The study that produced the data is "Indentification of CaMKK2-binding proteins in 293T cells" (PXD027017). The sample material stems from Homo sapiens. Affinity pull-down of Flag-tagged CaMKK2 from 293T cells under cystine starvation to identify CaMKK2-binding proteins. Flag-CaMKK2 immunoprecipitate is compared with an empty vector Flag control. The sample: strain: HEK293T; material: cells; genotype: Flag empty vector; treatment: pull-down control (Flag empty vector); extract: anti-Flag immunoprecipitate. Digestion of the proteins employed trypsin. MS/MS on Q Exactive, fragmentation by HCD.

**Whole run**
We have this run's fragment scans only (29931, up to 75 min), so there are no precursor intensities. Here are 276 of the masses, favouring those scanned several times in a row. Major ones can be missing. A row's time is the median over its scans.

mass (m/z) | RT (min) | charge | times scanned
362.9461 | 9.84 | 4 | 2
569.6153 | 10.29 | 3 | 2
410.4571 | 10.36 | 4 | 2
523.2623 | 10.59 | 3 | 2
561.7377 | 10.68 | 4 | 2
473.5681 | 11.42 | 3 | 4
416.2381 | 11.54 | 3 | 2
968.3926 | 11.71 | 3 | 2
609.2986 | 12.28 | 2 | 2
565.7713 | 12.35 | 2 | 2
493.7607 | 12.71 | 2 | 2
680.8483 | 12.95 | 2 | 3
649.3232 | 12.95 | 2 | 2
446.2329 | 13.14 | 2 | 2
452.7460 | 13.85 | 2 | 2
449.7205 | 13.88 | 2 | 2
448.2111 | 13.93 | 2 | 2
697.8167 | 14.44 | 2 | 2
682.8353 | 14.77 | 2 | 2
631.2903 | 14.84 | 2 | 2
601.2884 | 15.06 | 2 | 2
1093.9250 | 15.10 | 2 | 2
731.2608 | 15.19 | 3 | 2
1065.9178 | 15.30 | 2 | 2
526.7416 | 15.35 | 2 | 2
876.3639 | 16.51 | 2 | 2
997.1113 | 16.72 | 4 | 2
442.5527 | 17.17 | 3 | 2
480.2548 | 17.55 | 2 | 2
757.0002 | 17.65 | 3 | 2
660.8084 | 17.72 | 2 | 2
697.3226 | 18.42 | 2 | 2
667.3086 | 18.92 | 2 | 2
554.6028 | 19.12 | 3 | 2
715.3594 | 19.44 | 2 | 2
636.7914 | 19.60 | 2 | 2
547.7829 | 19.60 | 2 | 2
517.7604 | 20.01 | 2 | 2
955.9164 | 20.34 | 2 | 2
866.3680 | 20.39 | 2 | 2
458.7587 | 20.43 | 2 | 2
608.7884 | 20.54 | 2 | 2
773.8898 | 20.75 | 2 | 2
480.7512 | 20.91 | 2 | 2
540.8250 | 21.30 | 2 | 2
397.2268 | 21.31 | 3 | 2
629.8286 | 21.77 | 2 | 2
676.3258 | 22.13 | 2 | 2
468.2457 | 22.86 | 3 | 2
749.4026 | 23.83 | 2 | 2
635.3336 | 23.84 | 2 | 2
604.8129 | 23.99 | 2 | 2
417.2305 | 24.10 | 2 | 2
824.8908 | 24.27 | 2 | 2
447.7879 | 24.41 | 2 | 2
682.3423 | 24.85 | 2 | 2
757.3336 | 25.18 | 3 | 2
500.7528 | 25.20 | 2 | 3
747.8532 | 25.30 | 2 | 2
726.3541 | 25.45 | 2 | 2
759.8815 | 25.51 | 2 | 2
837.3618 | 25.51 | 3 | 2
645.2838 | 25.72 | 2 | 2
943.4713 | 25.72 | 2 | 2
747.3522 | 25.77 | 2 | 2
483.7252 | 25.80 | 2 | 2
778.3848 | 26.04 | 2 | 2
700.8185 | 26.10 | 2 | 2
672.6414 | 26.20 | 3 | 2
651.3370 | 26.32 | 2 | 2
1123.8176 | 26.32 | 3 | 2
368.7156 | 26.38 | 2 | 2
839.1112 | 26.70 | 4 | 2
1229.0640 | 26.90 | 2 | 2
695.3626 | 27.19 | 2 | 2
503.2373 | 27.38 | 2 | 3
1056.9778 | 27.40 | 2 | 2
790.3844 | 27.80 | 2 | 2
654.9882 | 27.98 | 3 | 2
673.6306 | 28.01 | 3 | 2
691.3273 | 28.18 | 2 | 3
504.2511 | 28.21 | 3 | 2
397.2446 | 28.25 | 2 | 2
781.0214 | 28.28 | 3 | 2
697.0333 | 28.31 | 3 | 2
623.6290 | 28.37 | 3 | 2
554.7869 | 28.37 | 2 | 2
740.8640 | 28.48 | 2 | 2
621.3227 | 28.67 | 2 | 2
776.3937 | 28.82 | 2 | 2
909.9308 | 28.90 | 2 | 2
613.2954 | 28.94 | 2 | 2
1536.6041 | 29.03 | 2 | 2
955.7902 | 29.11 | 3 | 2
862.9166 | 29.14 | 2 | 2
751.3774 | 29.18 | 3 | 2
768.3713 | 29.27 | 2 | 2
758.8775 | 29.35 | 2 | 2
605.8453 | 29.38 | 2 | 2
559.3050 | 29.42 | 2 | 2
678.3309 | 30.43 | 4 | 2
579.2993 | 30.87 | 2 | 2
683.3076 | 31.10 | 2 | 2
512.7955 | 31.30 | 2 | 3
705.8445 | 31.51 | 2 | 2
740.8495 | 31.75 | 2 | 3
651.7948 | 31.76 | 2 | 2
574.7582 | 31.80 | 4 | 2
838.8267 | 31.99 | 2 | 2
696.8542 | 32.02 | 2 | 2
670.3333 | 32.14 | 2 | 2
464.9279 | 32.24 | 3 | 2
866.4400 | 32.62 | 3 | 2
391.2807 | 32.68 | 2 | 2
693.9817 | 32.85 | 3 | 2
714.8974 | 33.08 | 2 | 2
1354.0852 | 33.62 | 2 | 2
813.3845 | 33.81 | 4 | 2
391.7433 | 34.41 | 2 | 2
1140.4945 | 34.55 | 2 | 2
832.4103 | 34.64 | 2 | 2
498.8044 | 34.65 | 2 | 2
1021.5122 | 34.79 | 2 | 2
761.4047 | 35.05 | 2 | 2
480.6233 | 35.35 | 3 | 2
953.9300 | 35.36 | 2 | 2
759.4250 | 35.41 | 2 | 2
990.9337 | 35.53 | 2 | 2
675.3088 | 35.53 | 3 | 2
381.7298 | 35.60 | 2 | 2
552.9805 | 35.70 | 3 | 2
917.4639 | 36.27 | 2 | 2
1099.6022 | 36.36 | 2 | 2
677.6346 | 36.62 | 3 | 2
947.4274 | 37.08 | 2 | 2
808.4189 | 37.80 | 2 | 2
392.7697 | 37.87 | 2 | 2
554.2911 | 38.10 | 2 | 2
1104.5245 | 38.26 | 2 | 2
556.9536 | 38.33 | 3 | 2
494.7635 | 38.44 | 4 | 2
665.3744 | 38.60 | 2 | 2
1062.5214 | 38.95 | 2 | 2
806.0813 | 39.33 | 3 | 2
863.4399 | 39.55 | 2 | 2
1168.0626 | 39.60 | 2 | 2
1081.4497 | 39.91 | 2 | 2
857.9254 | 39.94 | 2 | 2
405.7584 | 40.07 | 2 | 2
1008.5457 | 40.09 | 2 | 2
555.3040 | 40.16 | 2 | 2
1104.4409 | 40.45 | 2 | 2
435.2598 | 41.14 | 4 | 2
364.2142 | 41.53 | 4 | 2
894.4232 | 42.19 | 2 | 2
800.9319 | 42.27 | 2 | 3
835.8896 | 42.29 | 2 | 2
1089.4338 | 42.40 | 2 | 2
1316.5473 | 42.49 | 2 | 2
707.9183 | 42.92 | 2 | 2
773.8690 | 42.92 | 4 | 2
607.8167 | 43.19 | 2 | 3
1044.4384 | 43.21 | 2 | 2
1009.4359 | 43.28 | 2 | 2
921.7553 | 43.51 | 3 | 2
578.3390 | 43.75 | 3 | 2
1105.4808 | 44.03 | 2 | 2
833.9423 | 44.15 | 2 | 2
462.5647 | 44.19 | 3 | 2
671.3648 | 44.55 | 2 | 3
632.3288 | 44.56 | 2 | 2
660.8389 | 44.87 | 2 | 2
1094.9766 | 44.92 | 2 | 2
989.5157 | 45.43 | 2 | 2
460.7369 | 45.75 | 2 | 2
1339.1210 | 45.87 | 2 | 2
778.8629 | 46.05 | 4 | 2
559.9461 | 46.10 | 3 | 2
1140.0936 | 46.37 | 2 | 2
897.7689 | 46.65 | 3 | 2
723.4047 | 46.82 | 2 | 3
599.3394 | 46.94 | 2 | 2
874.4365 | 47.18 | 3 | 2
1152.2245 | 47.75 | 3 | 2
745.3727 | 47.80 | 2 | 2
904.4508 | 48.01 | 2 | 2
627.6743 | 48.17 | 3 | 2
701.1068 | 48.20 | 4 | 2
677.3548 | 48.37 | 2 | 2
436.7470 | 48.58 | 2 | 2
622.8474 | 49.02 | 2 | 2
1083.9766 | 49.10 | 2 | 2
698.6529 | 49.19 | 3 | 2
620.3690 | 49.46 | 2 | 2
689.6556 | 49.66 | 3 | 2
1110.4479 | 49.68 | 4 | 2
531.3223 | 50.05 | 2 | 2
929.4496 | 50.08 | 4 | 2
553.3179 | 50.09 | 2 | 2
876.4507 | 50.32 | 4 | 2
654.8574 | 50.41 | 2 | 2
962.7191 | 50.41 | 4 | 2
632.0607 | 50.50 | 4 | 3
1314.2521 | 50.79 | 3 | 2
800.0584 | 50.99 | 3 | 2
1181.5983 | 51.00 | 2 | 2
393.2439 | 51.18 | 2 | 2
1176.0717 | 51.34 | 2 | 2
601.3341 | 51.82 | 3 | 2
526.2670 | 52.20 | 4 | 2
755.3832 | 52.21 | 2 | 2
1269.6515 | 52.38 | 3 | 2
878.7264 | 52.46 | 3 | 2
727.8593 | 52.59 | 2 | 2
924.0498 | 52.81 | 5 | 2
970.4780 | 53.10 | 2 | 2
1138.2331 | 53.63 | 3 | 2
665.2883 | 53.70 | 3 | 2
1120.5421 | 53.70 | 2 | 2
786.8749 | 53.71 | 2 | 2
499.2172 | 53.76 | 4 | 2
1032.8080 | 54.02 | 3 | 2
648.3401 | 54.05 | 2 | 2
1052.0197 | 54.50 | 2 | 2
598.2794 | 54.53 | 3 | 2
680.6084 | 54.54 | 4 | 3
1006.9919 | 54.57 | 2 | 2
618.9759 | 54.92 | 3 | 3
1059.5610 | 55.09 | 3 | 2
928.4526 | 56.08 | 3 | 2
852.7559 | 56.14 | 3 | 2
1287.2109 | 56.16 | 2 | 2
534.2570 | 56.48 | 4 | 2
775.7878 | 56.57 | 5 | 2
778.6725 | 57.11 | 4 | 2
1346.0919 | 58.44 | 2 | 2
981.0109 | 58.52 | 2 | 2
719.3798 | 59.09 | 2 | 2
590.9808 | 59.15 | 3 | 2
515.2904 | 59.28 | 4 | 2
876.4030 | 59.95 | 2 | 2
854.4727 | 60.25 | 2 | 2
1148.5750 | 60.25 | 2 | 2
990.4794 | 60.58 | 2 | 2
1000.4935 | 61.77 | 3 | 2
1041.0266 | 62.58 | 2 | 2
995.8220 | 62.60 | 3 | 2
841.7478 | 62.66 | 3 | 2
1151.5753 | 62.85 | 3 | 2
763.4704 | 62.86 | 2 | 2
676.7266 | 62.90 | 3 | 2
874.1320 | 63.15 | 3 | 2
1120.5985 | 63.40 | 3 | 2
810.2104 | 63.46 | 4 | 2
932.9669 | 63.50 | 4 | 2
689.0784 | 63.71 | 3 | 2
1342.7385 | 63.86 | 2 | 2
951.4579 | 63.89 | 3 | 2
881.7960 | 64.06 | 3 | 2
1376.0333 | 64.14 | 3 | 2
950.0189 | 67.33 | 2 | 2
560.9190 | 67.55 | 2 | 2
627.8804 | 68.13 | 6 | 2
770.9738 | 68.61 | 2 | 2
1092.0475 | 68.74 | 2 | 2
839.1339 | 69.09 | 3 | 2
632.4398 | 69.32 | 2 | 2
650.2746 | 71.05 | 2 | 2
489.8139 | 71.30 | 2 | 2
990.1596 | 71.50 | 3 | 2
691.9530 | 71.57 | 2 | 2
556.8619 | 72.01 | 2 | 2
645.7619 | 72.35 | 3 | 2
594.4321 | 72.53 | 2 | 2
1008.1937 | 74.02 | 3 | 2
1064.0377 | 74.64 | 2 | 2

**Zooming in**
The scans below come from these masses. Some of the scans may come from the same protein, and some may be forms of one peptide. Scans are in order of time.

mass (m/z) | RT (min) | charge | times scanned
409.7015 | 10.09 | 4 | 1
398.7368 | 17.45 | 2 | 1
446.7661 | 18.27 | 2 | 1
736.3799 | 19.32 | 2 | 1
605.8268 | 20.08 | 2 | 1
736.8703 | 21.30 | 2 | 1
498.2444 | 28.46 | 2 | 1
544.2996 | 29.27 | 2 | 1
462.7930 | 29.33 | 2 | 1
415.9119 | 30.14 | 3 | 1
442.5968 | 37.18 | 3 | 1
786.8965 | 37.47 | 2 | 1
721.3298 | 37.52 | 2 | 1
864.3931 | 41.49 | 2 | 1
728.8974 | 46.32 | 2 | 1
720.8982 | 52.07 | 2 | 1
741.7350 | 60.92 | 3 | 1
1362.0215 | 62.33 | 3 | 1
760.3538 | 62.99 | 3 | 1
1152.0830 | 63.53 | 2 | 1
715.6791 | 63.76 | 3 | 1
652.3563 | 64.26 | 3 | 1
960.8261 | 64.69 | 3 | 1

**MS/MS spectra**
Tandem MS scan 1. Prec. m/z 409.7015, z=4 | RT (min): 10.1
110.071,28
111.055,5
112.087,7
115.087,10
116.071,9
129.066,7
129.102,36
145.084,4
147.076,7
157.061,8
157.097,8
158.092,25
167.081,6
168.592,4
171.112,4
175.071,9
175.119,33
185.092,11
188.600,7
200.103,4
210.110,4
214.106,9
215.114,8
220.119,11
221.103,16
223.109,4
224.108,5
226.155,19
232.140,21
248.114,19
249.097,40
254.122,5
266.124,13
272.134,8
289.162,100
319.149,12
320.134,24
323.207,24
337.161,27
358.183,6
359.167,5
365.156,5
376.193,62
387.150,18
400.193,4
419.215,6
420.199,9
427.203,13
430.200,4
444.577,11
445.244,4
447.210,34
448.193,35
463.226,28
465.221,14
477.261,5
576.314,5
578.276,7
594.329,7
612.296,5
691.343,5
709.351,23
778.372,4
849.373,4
Peak identities: 175.119 is y1 +R, 232.140 is y2 +G, 289.162 is y3 +G, 145.084 is y3^2, 376.193 is y4 +S, 188.600 is y4^2, 463.226 is y5 +S, 849.373 is y9, 266.124 is b2 +QH, 337.161 is b3 +A, 465.221 is b4 +Q, 158.092 is y1-NH3, 215.114 is y2-NH3, 272.134 is y3-NH3, 358.183 is y4-H2O, 359.167 is y4-NH3, 223.109 is y5-H2O^2, 248.114 is b2-H2O, 249.097 is b2-NH3, 319.149 is b3-H2O, 320.134 is b3-NH3, 447.210 is b4-H2O, 448.193 is b4-NH3, 224.108 is b4-H2O^2, 578.276 is b11-H2O^2, 147.076 is internal SS-CO, 157.061 is internal SS-H2O, 157.097 is internal PS-CO, 167.081 is internal PS-H2O, 175.071 is internal SS, 185.092 is internal PS, 200.103 is internal AQ, 226.155 is internal PK, 323.207 is internal PPK, 387.150 is internal PSSD, 612.296 is internal PKPSSD, 110.071 is imm(H), 112.087 is imm(R-NH3)
Proposed peptide: QHAQPPKPSSDSSGGR (secure)

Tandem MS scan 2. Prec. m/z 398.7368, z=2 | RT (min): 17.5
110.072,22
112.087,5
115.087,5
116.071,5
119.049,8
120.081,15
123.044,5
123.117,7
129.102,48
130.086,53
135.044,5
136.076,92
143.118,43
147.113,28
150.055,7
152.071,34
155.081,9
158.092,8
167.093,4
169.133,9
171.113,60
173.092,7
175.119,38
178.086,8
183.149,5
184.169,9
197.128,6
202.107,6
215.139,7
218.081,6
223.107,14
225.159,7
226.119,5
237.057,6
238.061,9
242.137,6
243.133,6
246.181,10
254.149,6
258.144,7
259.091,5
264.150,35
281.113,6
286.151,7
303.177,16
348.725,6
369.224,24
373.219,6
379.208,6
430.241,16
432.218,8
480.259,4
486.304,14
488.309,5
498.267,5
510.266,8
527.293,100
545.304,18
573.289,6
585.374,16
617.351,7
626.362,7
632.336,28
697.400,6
Peak identities: 175.119 is y1 +R, 373.219 is y3 +PT, 430.241 is y4 +G, 527.293 is y5 +P, 264.150 is y5^2, 626.362 is y6 +V, 697.400 is y7 +A, 171.113 is b2 +VA, 158.092 is y1-NH3, 510.266 is y5-NH3, 143.118 is a2, 254.149 is internal VPG, 112.087 is imm(R-NH3)
Proposed peptide: VAVPGPTR (secure)

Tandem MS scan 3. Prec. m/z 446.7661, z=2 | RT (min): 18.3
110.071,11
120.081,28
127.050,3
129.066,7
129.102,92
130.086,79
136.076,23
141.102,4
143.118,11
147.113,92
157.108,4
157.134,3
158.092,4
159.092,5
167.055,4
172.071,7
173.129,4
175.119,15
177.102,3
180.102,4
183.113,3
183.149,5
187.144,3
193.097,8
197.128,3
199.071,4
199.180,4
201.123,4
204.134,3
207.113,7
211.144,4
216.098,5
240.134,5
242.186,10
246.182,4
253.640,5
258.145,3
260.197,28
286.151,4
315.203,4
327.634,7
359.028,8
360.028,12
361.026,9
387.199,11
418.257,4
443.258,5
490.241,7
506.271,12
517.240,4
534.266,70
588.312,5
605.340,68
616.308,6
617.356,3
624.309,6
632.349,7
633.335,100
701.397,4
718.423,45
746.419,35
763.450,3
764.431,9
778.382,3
Peak identities: 147.113 is y1 +K, 260.197 is y2 +L, 286.151 is b2 +RE, 387.199 is b3 +T, 534.266 is b4 +F, 633.335 is b5 +V, 746.419 is b6 +L, 129.102 is y1-H2O, 130.086 is y1-NH3, 242.186 is y2-H2O, 517.240 is b4-NH3, 616.308 is b5-NH3, 506.271 is a4, 605.340 is a5, 718.423 is a6, 120.081 is imm(F)
Proposed peptide: RETFVLK (secure)

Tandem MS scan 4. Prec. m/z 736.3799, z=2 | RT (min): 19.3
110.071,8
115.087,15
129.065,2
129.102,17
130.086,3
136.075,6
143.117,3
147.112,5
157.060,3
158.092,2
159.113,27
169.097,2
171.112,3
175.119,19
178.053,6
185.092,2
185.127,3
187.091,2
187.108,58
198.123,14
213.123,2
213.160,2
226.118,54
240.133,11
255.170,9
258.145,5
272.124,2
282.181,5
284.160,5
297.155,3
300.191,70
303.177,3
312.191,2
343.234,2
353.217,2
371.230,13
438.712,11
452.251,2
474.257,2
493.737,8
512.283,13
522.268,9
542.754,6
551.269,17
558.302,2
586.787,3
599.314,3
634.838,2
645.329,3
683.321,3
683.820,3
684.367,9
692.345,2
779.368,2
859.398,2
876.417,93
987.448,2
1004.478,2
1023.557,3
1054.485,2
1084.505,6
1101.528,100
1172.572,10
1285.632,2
Peak identities: 175.119 is y1 +R, 303.177 is y2 +Q, 779.368 is y7, 876.417 is y8 +P, 438.712 is y8^2, 1004.478 is y9 +Q, 1101.528 is y10 +P, 551.269 is y10^2, 1172.572 is y11 +A, 586.787 is y11^2, 187.108 is b2 +SV, 300.191 is b3 +L, 371.230 is b4 +A, 158.092 is y1-NH3, 859.398 is y8-NH3, 987.448 is y9-NH3, 493.737 is y9-H2O^2, 1084.505 is y10-NH3, 542.754 is y10-NH3^2, 169.097 is b2-H2O, 282.181 is b3-H2O, 353.217 is b4-H2O, 159.113 is a2, 343.234 is a4, 185.092 is internal PS, 185.127 is internal LA, 198.123 is internal PQ-CO, 213.160 is internal VL, 226.118 is internal PQ, 297.155 is internal APQ
Proposed peptide: SVLAPQPSTSNSQR (secure)

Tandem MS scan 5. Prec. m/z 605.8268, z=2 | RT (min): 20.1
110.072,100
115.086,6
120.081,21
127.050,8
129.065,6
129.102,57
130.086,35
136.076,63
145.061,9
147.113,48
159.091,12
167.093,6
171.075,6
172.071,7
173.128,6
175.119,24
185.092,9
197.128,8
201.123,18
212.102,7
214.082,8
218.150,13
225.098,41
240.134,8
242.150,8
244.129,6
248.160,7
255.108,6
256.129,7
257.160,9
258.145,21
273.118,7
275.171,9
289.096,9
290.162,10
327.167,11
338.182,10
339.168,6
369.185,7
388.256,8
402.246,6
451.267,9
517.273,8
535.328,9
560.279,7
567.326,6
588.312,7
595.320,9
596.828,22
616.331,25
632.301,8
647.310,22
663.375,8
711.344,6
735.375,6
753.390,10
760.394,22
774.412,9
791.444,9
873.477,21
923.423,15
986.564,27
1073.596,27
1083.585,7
Peak identities: 175.119 is y1 +R, 560.279 is y5, 647.310 is y6 +S, 760.394 is y7 +L, 873.477 is y8 +L, 986.564 is y9 +L, 1073.596 is y10 +S, 225.098 is b2 +HS, 338.182 is b3 +L, 451.267 is b4 +L, 369.185 is y3-NH3, 596.828 is parent-H2O^2, 110.072 is imm(H)
Proposed peptide: HSLLLSSSPNR (probable)

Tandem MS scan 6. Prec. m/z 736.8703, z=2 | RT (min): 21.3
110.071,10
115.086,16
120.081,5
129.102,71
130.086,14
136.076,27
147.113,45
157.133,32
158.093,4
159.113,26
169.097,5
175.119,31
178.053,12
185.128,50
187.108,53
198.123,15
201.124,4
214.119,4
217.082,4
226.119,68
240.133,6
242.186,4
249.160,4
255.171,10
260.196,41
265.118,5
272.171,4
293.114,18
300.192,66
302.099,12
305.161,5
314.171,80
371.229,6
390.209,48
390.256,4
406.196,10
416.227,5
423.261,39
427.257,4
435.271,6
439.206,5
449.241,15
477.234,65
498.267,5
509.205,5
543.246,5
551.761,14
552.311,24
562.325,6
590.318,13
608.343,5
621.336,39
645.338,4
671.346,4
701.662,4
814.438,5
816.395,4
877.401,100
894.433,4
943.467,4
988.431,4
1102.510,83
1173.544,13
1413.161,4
Against scan 4, this peptide measures about 0.98 Da heavier. The peaks in common include scan 4's b2, b3, b4 and y1. Moved by the same mass, divided by the ion's charge: that scan's y8 to 877.401, y8^2 to 439.206, y10 to 1102.510, y10^2 to 551.761, y11 to 1173.544.
Peak identities: 175.119 is y1 +R, 390.209 is y3 +SQ, 877.401 is y8, 439.206 is y8^2, 1102.510 is y10 +PQ, 551.761 is y10^2, 1173.544 is y11 +A, 187.108 is b2 +SV, 300.192 is b3 +L, 371.229 is b4 +A, 158.093 is y1-NH3, 988.431 is y9-NH3, 543.246 is y10-NH3^2, 169.097 is b2-H2O, 159.113 is a2
Proposed peptide: SVLAPQPSTSN(+0.98)SQR (probable)

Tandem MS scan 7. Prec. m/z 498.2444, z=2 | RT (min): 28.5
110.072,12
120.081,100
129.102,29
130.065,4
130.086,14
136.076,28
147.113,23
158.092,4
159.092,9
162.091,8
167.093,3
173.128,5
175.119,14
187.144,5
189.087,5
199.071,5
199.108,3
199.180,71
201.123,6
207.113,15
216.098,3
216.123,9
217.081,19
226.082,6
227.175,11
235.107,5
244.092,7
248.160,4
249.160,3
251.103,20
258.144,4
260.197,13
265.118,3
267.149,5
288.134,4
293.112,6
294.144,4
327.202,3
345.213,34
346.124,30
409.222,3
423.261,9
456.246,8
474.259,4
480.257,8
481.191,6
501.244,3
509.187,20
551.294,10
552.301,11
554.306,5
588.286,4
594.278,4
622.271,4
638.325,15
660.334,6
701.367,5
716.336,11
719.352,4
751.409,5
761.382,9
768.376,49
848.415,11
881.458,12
Peak identities: 147.113 is y1 +K, 248.160 is y2 +T, 345.213 is y3 +P, 474.259 is y4 +E, 660.334 is y5 +W, 761.382 is y6 +T, 848.415 is y7 +S, 235.107 is b2 +FS, 129.102 is y1-H2O, 130.086 is y1-NH3, 327.202 is y3-H2O, 456.246 is y4-H2O, 207.113 is a2, 120.081 is imm(F), 159.092 is imm(W)
Proposed peptide: FSTWEPTK (secure)

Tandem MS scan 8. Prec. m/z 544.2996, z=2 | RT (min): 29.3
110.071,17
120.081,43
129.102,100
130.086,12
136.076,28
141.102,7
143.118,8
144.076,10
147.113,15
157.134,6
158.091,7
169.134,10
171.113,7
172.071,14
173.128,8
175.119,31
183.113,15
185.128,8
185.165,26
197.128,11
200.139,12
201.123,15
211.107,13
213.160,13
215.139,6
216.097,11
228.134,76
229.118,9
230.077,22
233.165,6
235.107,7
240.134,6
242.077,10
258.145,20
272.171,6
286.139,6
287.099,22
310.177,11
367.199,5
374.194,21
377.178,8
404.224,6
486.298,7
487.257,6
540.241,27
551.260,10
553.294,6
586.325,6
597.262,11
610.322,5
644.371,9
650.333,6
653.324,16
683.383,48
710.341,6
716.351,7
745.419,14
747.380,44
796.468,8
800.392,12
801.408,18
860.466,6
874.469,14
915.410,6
Peak identities: 175.119 is y1 +R, 404.224 is y4 +GAT, 551.260 is y5 +M(+15.99), 650.333 is y6 +V, 747.380 is y7 +P, 374.194 is y7^2, 860.466 is y8 +L, 228.134 is b2 +LN, 158.091 is y1-NH3, 683.383 is y7-CH4SO, 796.468 is y8-CH4SO, 211.107 is b2-NH3, 200.139 is a2
Proposed peptide: LNLPVM(+15.99)GATR (secure)

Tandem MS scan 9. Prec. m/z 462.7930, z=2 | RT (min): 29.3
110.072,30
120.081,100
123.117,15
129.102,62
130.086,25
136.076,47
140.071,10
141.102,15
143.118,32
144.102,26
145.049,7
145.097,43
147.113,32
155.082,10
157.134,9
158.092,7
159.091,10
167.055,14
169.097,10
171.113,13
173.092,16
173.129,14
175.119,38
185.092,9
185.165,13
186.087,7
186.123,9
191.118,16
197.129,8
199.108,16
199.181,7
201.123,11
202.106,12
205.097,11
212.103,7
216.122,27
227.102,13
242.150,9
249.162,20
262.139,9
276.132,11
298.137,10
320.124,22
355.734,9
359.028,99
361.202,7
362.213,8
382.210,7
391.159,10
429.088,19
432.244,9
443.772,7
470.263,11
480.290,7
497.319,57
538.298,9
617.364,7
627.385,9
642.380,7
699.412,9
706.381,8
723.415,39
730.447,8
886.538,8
Peak identities: none
Proposed peptide: no reliable match

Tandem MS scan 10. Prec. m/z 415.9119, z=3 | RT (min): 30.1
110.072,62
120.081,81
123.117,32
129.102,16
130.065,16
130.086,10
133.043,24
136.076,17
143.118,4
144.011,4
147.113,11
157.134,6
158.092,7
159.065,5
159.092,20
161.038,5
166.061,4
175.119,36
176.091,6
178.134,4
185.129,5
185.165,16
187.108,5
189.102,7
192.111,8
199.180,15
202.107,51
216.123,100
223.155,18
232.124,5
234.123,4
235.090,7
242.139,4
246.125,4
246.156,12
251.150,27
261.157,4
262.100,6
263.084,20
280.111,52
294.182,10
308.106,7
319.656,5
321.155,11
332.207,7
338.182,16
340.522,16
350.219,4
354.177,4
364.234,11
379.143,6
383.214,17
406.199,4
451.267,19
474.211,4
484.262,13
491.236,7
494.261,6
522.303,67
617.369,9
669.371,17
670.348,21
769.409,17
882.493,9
Peak identities: 175.119 is y1 +R, 246.156 is y2 +A, 383.214 is y3 +H, 192.111 is y3^2, 484.262 is y4 +T, 670.348 is y5 +W, 769.409 is y6 +V, 882.493 is y7 +L, 340.522 is y8^3 +H, 364.234 is b3 +LLH, 158.092 is y1-NH3, 234.123 is y4-NH3^2, 199.180 is a2, 350.219 is internal HLV, 110.072 is imm(H), 159.092 is imm(W)
Proposed peptide: LLHLVWTHAR (secure)

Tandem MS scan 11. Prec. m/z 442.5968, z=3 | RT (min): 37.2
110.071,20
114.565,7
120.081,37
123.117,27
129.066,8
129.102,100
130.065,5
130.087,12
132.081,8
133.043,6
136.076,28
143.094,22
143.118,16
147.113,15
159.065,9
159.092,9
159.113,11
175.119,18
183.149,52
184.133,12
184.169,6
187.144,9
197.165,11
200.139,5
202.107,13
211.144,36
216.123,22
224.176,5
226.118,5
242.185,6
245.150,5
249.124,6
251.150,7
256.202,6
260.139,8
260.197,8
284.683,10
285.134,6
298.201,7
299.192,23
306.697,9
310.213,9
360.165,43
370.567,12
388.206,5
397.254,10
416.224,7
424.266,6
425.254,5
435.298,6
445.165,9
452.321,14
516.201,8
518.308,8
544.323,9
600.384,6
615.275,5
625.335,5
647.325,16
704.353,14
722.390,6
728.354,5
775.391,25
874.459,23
Peak identities: 147.113 is y1 +K, 260.197 is y2 +L, 397.254 is y3 +H, 544.323 is y4 +F, 704.353 is y5 +C(+57.02), 775.391 is y6 +A, 874.459 is y7 +V, 242.185 is b2 +KL, 452.321 is b4 +PI, 129.102 is y1-H2O, 130.087 is y1-NH3, 224.176 is b2-H2O, 435.298 is b4-NH3, 310.213 is internal PIV, 445.165 is internal C(+57.02)FH, 516.201 is internal AC(+57.02)FH, 110.071 is imm(H), 120.081 is imm(F), 133.043 is imm(C(cam))
Proposed peptide: KLPIVAC(+57.02)FHLK (secure)

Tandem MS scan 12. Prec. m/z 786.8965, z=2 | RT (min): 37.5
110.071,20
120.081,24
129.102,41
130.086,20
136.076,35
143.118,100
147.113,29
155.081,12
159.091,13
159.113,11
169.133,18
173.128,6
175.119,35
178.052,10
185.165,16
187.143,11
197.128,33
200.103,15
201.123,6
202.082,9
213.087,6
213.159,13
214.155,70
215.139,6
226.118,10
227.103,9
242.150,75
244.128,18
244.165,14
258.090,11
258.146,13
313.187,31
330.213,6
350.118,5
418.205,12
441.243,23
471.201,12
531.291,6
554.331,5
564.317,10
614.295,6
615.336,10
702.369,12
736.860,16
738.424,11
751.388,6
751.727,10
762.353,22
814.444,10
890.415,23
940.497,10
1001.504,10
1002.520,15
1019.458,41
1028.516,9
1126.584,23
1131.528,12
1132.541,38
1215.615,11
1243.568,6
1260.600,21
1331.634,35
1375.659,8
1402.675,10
Peak identities: 175.119 is y1 +R, 418.205 is y3 +QD, 531.291 is y4 +L, 762.353 is y6 +C(+57.02)A, 890.415 is y7 +Q, 1019.458 is y8 +E, 1132.541 is y9 +L, 1260.600 is y10 +Q, 1331.634 is y11 +A, 1402.675 is y12 +A, 242.150 is b2 +(+57.02)-LA, 313.187 is b3 +A, 441.243 is b4 +Q, 554.331 is b5 +L, 1243.568 is y10-NH3, 143.118 is a1, 214.155 is a2, 200.103 is internal AQ
Proposed peptide: (+57.02)-LAAQLEQC(+57.02)ALQDR (favoured)

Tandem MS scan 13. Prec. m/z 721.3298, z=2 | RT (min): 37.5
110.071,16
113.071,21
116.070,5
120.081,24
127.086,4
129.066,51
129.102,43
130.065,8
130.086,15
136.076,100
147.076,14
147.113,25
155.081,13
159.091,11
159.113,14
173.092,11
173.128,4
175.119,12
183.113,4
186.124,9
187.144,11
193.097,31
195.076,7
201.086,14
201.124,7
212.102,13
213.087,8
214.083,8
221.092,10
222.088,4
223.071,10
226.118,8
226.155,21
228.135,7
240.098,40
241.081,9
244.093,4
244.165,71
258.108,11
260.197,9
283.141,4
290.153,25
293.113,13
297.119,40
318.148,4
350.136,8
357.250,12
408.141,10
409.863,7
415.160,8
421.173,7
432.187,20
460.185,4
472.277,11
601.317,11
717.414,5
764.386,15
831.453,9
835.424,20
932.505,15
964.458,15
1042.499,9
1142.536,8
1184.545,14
Peak identities: 147.113 is y1 +K, 244.165 is y2 +P, 357.250 is y3 +L, 472.277 is y4 +D, 601.317 is y5 +E, 764.386 is y6 +Y, 835.424 is y7 +A, 964.458 is y8 +E, 1184.545 is y10 +GY, 258.108 is b2 +EQ, 129.102 is y1-H2O, 130.086 is y1-NH3, 226.155 is y2-H2O, 240.098 is b2-H2O, 241.081 is b2-NH3, 297.119 is b3-H2O, 460.185 is b4-H2O, 173.092 is internal EA-CO, 193.097 is internal GY-CO, 201.086 is internal EA, 221.092 is internal GY, 293.113 is internal YE, 350.136 is internal GYE, 408.141 is internal YED, 421.173 is internal GYEA, 136.076 is imm(Y)
Proposed peptide: EQGYEAYEDLPK (secure)

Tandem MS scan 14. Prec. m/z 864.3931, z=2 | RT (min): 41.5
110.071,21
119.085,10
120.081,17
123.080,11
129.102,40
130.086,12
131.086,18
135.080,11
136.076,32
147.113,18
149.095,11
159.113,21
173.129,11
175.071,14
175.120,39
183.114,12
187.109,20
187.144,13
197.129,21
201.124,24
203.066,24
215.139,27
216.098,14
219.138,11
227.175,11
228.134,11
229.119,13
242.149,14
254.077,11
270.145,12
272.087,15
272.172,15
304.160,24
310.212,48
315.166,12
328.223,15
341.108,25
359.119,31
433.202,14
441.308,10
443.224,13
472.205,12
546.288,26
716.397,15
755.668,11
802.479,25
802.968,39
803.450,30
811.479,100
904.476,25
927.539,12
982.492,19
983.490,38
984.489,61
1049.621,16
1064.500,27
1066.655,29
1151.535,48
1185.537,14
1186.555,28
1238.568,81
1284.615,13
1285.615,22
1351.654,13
Peak identities: 175.120 is y1 +R, 304.160 is y2 +E, 433.202 is y3 +E, 546.288 is y4 +L, 716.397 is y6 +GI, 904.476 is y8 +TS, 1064.500 is y9 +C(+57.02), 1151.535 is y10 +S, 1238.568 is y11 +S, 1351.654 is y12 +L, 203.066 is b2 +DS, 272.087 is b3-H2O, 359.119 is b4-H2O, 472.205 is b5-H2O, 175.071 is a2
Proposed peptide: DSSSLSSC(+57.02)TSGILEER (secure)

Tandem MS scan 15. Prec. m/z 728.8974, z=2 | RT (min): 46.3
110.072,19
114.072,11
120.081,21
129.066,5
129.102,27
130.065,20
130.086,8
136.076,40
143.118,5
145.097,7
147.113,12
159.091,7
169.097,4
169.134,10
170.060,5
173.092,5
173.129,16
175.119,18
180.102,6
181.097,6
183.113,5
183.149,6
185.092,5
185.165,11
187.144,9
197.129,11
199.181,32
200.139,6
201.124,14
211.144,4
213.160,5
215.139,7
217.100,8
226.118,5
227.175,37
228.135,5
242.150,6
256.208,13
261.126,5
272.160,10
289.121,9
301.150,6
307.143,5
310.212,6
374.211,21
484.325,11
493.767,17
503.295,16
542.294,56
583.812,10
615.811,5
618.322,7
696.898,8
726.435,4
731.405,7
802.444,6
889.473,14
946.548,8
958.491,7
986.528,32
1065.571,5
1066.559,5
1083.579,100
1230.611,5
Peak identities: 175.119 is y1 +R, 503.295 is y4 +QLS, 618.322 is y5 +D, 731.405 is y6 +L, 802.444 is y7 +A, 889.473 is y8 +S, 986.528 is y9 +P, 493.767 is y9^2, 1083.579 is y10 +P, 542.294 is y10^2, 1230.611 is y11 +M(+15.99), 615.811 is y11^2, 227.175 is b2 +II, 374.211 is b3 +M(+15.99), 1065.571 is y10-H2O, 1066.559 is y10-NH3, 583.812 is y11-CH4SO^2, 310.212 is b3-CH4SO, 199.181 is a2, 696.898 is parent-CH4SO^2, 173.129 is internal LS-CO, 183.113 is internal LS-H2O, 185.092 is internal PS, 201.124 is internal LS, 242.150 is internal QL, 261.126 is internal IM(+15.99), 272.160 is internal SAL
Proposed peptide: IIM(+15.99)PPSALDQLSR (secure)

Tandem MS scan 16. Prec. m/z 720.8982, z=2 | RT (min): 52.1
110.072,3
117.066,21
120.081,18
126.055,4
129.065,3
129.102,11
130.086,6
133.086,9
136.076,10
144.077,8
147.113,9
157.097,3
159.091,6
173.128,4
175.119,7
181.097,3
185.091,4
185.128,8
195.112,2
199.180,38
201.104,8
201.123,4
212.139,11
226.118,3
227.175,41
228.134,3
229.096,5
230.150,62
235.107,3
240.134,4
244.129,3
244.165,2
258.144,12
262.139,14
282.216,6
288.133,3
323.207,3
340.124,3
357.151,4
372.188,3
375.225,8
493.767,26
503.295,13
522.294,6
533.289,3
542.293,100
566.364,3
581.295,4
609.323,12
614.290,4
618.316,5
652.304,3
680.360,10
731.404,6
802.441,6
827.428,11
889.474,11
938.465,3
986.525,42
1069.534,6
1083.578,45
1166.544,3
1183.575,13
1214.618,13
Relative to scan 15, this peptide measures about 16.00 Da lighter. Recurring here: scan 15's y5, y6, y7, y8, y9, y9^2, y10 and y10^2. Shifted by that mass: that scan's y11 to 1214.618.
Peak identities: 175.119 is y1 +R, 503.295 is y4 +QLS, 618.316 is y5 +D, 731.404 is y6 +L, 802.441 is y7 +A, 889.474 is y8 +S, 986.525 is y9 +P, 493.767 is y9^2, 1083.578 is y10 +P, 542.293 is y10^2, 1214.618 is y11 +M, 227.175 is b2 +II, 533.289 is y10-H2O^2, 199.180 is a2, 157.097 is internal PS-CO, 173.128 is internal LS-CO, 185.091 is internal PS, 185.128 is internal AL, 195.112 is internal PP, 201.123 is internal LS, 581.295 is internal PPSALD
Proposed peptide: IIMPPSALDQLSR (secure)

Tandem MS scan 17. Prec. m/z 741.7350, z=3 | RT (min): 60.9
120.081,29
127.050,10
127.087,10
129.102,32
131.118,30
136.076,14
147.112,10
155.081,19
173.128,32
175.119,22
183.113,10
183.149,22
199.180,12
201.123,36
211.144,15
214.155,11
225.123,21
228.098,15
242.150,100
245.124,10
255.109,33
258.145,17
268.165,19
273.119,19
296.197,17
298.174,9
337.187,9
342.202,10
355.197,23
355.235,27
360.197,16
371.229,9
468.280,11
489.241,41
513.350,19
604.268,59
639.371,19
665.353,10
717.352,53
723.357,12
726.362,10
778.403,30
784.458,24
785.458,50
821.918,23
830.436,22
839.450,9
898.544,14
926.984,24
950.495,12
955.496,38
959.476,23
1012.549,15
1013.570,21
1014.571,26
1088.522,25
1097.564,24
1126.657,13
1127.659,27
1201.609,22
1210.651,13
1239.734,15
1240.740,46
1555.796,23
Peak identities: 175.119 is y1 +R, 360.197 is y3 +AN, 489.241 is y4 +E, 245.124 is y4^2, 604.268 is y5 +D, 717.352 is y6 +L, 830.436 is y7 +I, 959.476 is y8 +E, 1088.522 is y9 +E, 1201.609 is y10 +L, 665.353 is y11^2 +K, 1555.796 is y13 +PE, 778.403 is y13^2, 821.918 is y14^2 +S, 926.984 is y16^2 +PL, 955.496 is y17^2 +G, 201.123 is b2 +LS, 371.229 is b4 +LG, 468.280 is b5 +P, 183.113 is b2-H2O, 296.197 is b3-H2O, 173.128 is a2, 258.145 is internal SLG, 268.165 is internal LGP, 298.174 is internal PLS, 337.187 is internal PEK-H2O, 342.202 is internal ILD, 355.197 is internal PEK, 726.362 is internal PEKLEE
Proposed peptide: LSLGPLSPEKLEEILDEANR (secure)

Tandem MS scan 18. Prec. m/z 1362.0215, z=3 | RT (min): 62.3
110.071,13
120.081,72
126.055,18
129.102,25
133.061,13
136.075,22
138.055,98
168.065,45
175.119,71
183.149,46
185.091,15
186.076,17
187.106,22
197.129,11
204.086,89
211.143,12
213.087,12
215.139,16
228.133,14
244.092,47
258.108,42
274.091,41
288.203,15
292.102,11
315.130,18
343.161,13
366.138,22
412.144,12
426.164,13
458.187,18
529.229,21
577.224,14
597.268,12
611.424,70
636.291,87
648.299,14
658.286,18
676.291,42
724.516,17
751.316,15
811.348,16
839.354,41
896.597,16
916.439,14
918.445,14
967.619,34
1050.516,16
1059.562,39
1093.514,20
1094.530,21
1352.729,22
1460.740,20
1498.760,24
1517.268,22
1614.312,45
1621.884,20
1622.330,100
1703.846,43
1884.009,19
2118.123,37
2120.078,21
Peak identities: 175.119 is y1 +R, 288.203 is y2 +I, 611.424 is y5 +PLI, 724.516 is y6 +L, 896.597 is y8 +AT, 967.619 is y9 +A, 1884.009 is y18, 2118.123 is y20 +PH, 1059.562 is y20^2, 1460.740 is y27^2, 1517.268 is y28^2 +L, 1622.330 is y30^2 +PL, 1703.846 is y31^2 +Y, 458.187 is b5, 529.229 is b6 +A, 676.291 is b7 +F, 839.354 is b8 +Y, 658.286 is b7-H2O, 187.106 is a2, 648.299 is a7, 183.149 is internal PL-CO, 197.129 is internal TL-H2O, 211.143 is internal PL, 215.139 is internal TL, 244.092 is internal DQ, 258.108 is internal GEA, 315.130 is internal GGEA, 343.161 is internal VGGE, 110.071 is imm(H), 120.081 is imm(F), 136.075 is imm(Y)
Proposed peptide: DVGGEAFYPLLEDDQSN(+0.98)LPHSNSNNELSAAATLPLIIR at M+2 (uncertain); alternatively DVGGEAFYPLLEDDQ(+0.98)SNLPHSNSNNELSAAATLPLIIR at M+2 (outside chance)

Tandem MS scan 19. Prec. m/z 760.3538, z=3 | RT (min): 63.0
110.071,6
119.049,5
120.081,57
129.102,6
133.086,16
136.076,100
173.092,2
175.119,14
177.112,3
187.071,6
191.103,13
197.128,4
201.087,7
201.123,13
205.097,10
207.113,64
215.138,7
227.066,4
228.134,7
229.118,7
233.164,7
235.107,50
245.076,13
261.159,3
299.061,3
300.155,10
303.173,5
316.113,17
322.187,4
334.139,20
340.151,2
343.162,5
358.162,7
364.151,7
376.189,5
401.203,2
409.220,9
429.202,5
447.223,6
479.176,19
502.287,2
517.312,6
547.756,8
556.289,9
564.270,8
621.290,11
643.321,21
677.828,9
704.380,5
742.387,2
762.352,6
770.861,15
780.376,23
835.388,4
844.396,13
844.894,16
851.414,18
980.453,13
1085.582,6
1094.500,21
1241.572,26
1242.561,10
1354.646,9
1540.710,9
Peak identities: 175.119 is y1 +R, 322.187 is y2 +F, 409.220 is y3 +S, 556.289 is y4 +F, 643.321 is y5 +S, 780.376 is y6 +H, 851.414 is y7 +A, 980.453 is y8 +E, 1094.500 is y9 +N, 547.756 is y9^2, 1241.572 is y10 +F, 621.290 is y10^2, 1354.646 is y11 +L, 677.828 is y11^2, 1540.710 is y13 +GE, 770.861 is y13^2, 844.396 is y14^2 +F, 235.107 is b2 +YA, 364.151 is b3 +E, 479.176 is b4 +D, 762.352 is y13-NH3^2, 835.388 is y14-H2O^2, 207.113 is a2, 173.092 is internal AE-CO, 187.071 is internal GE, 201.087 is internal AE, 201.123 is internal DI-CO, 205.097 is internal FG, 227.066 is internal ED-H2O, 229.118 is internal DI, 233.164 is internal IF-CO, 245.076 is internal ED, 261.159 is internal IF, 300.155 is internal GEL, 316.113 is internal AED, 334.139 is internal FGE, 340.151 is internal EDI-H2O, 358.162 is internal EDI, 376.189 is internal DIF, 447.223 is internal IFGE, 110.071 is imm(H), 120.081 is imm(F), 136.076 is imm(Y), 844.894 is y14^2 isotope
Proposed peptide: YAEDIFGELFNEAHSFSFR (secure)

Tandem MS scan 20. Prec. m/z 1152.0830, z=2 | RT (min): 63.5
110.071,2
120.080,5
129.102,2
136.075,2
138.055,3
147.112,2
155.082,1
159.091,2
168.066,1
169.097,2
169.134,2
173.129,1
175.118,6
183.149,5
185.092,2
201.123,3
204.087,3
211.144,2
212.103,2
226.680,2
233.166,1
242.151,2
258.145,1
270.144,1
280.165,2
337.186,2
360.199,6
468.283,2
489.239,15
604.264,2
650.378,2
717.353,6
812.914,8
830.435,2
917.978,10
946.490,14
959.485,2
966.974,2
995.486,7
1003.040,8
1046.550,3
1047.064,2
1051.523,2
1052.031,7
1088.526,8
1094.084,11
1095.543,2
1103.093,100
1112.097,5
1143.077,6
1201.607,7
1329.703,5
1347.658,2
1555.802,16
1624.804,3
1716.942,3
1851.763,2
Relative to scan 17, this peptide measures about 79.97 Da heavier. Shared peaks include that scan's y4, y5, y6, y7, y8, y9, y10 and y13. Moved by the same mass, divided by the ion's charge: that scan's y16^2 to 966.974, y17^2 to 995.486.
Peak identities: 175.118 is y1 +R, 360.199 is y3 +AN, 489.239 is y4 +E, 604.264 is y5 +D, 717.353 is y6 +L, 830.435 is y7 +I, 959.485 is y8 +E, 1088.526 is y9 +E, 1201.607 is y10 +L, 1329.703 is y11 +K, 1555.802 is y13 +PE, 966.974 is y16^2 +PLS(+79.97), 995.486 is y17^2 +G, 1052.031 is y18^2 +L, 1095.543 is y19^2 +S, 201.123 is b2 +LS, 468.283 is b5 +LGP, 1624.804 is y14-H3PO4, 812.914 is y14-H3PO4^2, 917.978 is y16-H3PO4^2, 946.490 is y17-H3PO4^2, 1003.040 is y18-H3PO4^2, 1046.550 is y19-H3PO4^2, 650.378 is b7-H3PO4, 1716.942 is b16-H3PO4, 173.129 is a2, 1103.093 is parent-H3PO4^2, 1143.077 is parent-H2O^2, 155.082 is internal GP, 183.149 is internal PL-CO, 211.144 is internal PL, 258.145 is internal EK
Proposed peptide: LSLGPLS(+79.97)PEKLEEILDEANR (secure)

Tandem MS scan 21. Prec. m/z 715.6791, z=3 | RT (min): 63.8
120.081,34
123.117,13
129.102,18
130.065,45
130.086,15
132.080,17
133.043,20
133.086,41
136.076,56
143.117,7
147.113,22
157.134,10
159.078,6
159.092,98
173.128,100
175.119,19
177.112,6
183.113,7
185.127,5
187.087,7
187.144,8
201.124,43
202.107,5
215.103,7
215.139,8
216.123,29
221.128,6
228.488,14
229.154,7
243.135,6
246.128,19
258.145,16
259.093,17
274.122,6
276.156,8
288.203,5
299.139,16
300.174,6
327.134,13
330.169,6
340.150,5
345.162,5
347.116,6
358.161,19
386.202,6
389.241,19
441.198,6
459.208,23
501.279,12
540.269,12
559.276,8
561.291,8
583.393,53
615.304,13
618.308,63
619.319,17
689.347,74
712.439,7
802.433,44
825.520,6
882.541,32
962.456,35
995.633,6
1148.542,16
Peak identities: 147.113 is y1 +K, 276.156 is y2 +E, 389.241 is y3 +L, 561.291 is y5 +GD, 618.308 is y6 +G, 689.347 is y7 +A, 802.433 is y8 +L, 962.456 is y9 +C(+57.02), 1148.542 is y10 +W, 201.124 is b2 +SI, 330.169 is b3 +E, 459.208 is b4 +E, 129.102 is y1-H2O, 130.086 is y1-NH3, 258.145 is y2-H2O, 183.113 is b2-H2O, 441.198 is b4-H2O, 540.269 is b5-H2O, 173.128 is a2, 157.134 is internal LA-CO, 185.127 is internal LA, 215.139 is internal IE-CO, 243.135 is internal IE, 246.128 is internal C(+57.02)L-CO, 259.093 is internal EE, 274.122 is internal C(+57.02)L, 299.139 is internal YY-CO, 327.134 is internal YY, 340.150 is internal EEV-H2O, 345.162 is internal C(+57.02)LA, 347.116 is internal WC(+57.02), 358.161 is internal EEV, 133.043 is imm(C(cam)), 136.076 is imm(Y), 159.092 is imm(W)
Proposed peptide: SIEEVYYLWC(+57.02)LAGGDLEK (secure)
Looks chimeric with: VDVTFGSLTSAALGLEPVVLR, charge 3, m/z 715.40; its peaks: 175.119 is y1, 215.103 is b2, 288.203 is y2, 583.393 is y5, 712.439 is y6, 825.520 is y7, 882.541 is y8, 995.633 is y9

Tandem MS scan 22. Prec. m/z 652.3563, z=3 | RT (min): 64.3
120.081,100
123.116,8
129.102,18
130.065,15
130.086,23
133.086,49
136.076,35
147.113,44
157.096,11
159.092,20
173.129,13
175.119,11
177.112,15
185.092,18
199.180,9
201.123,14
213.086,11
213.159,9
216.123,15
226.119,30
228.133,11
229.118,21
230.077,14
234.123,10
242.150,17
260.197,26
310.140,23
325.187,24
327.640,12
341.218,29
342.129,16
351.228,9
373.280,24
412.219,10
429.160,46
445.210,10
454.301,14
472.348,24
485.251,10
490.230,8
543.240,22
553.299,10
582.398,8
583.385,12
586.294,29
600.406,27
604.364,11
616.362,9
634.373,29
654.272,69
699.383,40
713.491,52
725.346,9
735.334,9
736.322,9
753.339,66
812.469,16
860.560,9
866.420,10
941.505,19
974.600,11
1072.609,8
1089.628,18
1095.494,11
Peak identities: 147.113 is y1 +K, 260.197 is y2 +I, 373.280 is y3 +L, 472.348 is y4 +V, 600.406 is y5 +Q, 713.491 is y6 +L, 860.560 is y7 +F, 974.600 is y8 +N, 1089.628 is y9 +D, 185.092 is b2 +SP, 429.160 is b4 +ED, 654.272 is b6 +PQ, 753.339 is b7 +V, 866.420 is b8 +L, 1095.494 is b10 +DN, 129.102 is y1-H2O, 130.086 is y1-NH3, 583.385 is y5-NH3, 1072.609 is y9-NH3, 735.334 is b7-H2O, 157.096 is a2, 725.346 is a7, 201.123 is internal LD-CO, 213.086 is internal DP, 213.159 is internal VL, 226.119 is internal PQ, 228.133 is internal QV, 229.118 is internal LD, 230.077 is internal DN, 242.150 is internal LQ, 325.187 is internal PQV, 341.218 is internal QVL, 342.129 is internal PED, 454.301 is internal LQVL, 490.230 is internal LDNF, 553.299 is internal PQVLD, 120.081 is imm(F)
Proposed peptide: SPEDPQVLDNFLQVLIK (secure)
Looks chimeric with: YDDPPDWQEILTYFR, charge 3, m/z 653.31; its peaks: 175.119 is y1, 485.251 is y3, 586.294 is y4, 699.383 is y5, 812.469 is y6, 941.505 is y7

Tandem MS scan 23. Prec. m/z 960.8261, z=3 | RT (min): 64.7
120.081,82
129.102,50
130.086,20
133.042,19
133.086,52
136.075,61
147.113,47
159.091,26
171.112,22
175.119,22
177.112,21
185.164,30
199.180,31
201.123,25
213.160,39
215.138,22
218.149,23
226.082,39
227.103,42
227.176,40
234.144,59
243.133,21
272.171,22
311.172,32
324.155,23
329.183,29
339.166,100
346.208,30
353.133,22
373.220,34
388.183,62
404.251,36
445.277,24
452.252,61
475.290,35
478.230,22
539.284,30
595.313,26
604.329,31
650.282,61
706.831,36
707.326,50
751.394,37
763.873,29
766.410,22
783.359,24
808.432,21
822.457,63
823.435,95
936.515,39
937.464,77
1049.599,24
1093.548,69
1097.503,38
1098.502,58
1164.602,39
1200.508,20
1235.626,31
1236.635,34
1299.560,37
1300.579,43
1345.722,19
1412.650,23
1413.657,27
Peak identities: 147.113 is y1 +K, 475.290 is y4 +SIQ, 604.329 is y5 +E, 751.394 is y6 +F, 1345.722 is y12, 937.464 is b17^2, 129.102 is y1-H2O, 130.086 is y1-NH3, 120.081 is imm(F)
Proposed peptide: SPIMADFSSQIRSNPELAALFESIQK at M+1 (uncertain)

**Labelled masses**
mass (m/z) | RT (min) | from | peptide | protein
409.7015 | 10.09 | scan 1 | QHAQPPKPSSDSSGGR | TBCK
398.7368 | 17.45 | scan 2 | VAVPGPTR | PSRC1
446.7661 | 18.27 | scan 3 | RETFVLK | PSRC1
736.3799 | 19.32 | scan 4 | SVLAPQPSTSNSQR | PSRC1
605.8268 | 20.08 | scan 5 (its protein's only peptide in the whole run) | HSLLLSSSPNR | PABIR2 (or a close relative) (rests on one peptide)
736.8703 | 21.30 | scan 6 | SVLAPQPSTSN(+0.98)SQR | PSRC1
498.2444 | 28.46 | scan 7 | FSTWEPTK | USP22
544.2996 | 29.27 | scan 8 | LNLPVM(+15.99)GATR | PSRC1
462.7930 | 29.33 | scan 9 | unknown | -
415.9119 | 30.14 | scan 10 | LLHLVWTHAR | USP22
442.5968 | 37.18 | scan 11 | KLPIVAC(+57.02)FHLK | USP22 (or a close relative)
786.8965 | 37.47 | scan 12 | (+57.02)-LAAQLEQC(+57.02)ALQDR (uncertain) | PSRC1, if the peptide is right
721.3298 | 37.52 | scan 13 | EQGYEAYEDLPK | ADAP2
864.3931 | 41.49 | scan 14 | DSSSLSSC(+57.02)TSGILEER | CDC42EP4
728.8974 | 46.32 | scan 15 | IIM(+15.99)PPSALDQLSR | UFD1
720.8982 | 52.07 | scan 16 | IIMPPSALDQLSR | UFD1
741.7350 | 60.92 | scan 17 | LSLGPLSPEKLEEILDEANR | PSRC1
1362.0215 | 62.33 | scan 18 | DVGGEAFYPLLEDDQSN(+0.98)LPHSNSNNELSAAATLPLIIR at M+2 (uncertain) | TBCK
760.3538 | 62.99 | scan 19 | YAEDIFGELFNEAHSFSFR | WASF1
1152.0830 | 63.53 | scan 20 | LSLGPLS(+79.97)PEKLEEILDEANR | PSRC1
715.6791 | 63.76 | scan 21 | SIEEVYYLWC(+57.02)LAGGDLEK | TBCK
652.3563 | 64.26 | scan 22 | SPEDPQVLDNFLQVLIK | PDK3
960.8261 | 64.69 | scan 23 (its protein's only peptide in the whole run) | SPIMADFSSQIRSNPELAALFESIQK at M+1 (uncertain) | CAND2, if the peptide is right (rests on one peptide)

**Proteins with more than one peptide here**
- Scans 1, 18 and 21: 3 peptides of TBC domain-containing protein kinase-like protein (TBCK, Q8TEA7). These scans cover residues 321-338, 394-431 and 712-727 of its 893 residues.
- Scans 2, 3, 4, 6, 8, 17 and 20: 5 peptides of Proline/serine-rich coiled-coil protein 1 (PSRC1, Q6PGN9). These scans cover residues 64-83, 114-120, 249-262, 338-347 and 356-363 of its 363 residues. Scan 12 may belong here too.
- Scans 7, 10 and 11: 3 peptides of Ubiquitin carboxyl-terminal hydrolase 22 (USP22, Q9UPT9). These scans cover residues 145-152, 244-253 and 400-410 of its 525 residues. 1 of the peptides could also come from a close relative.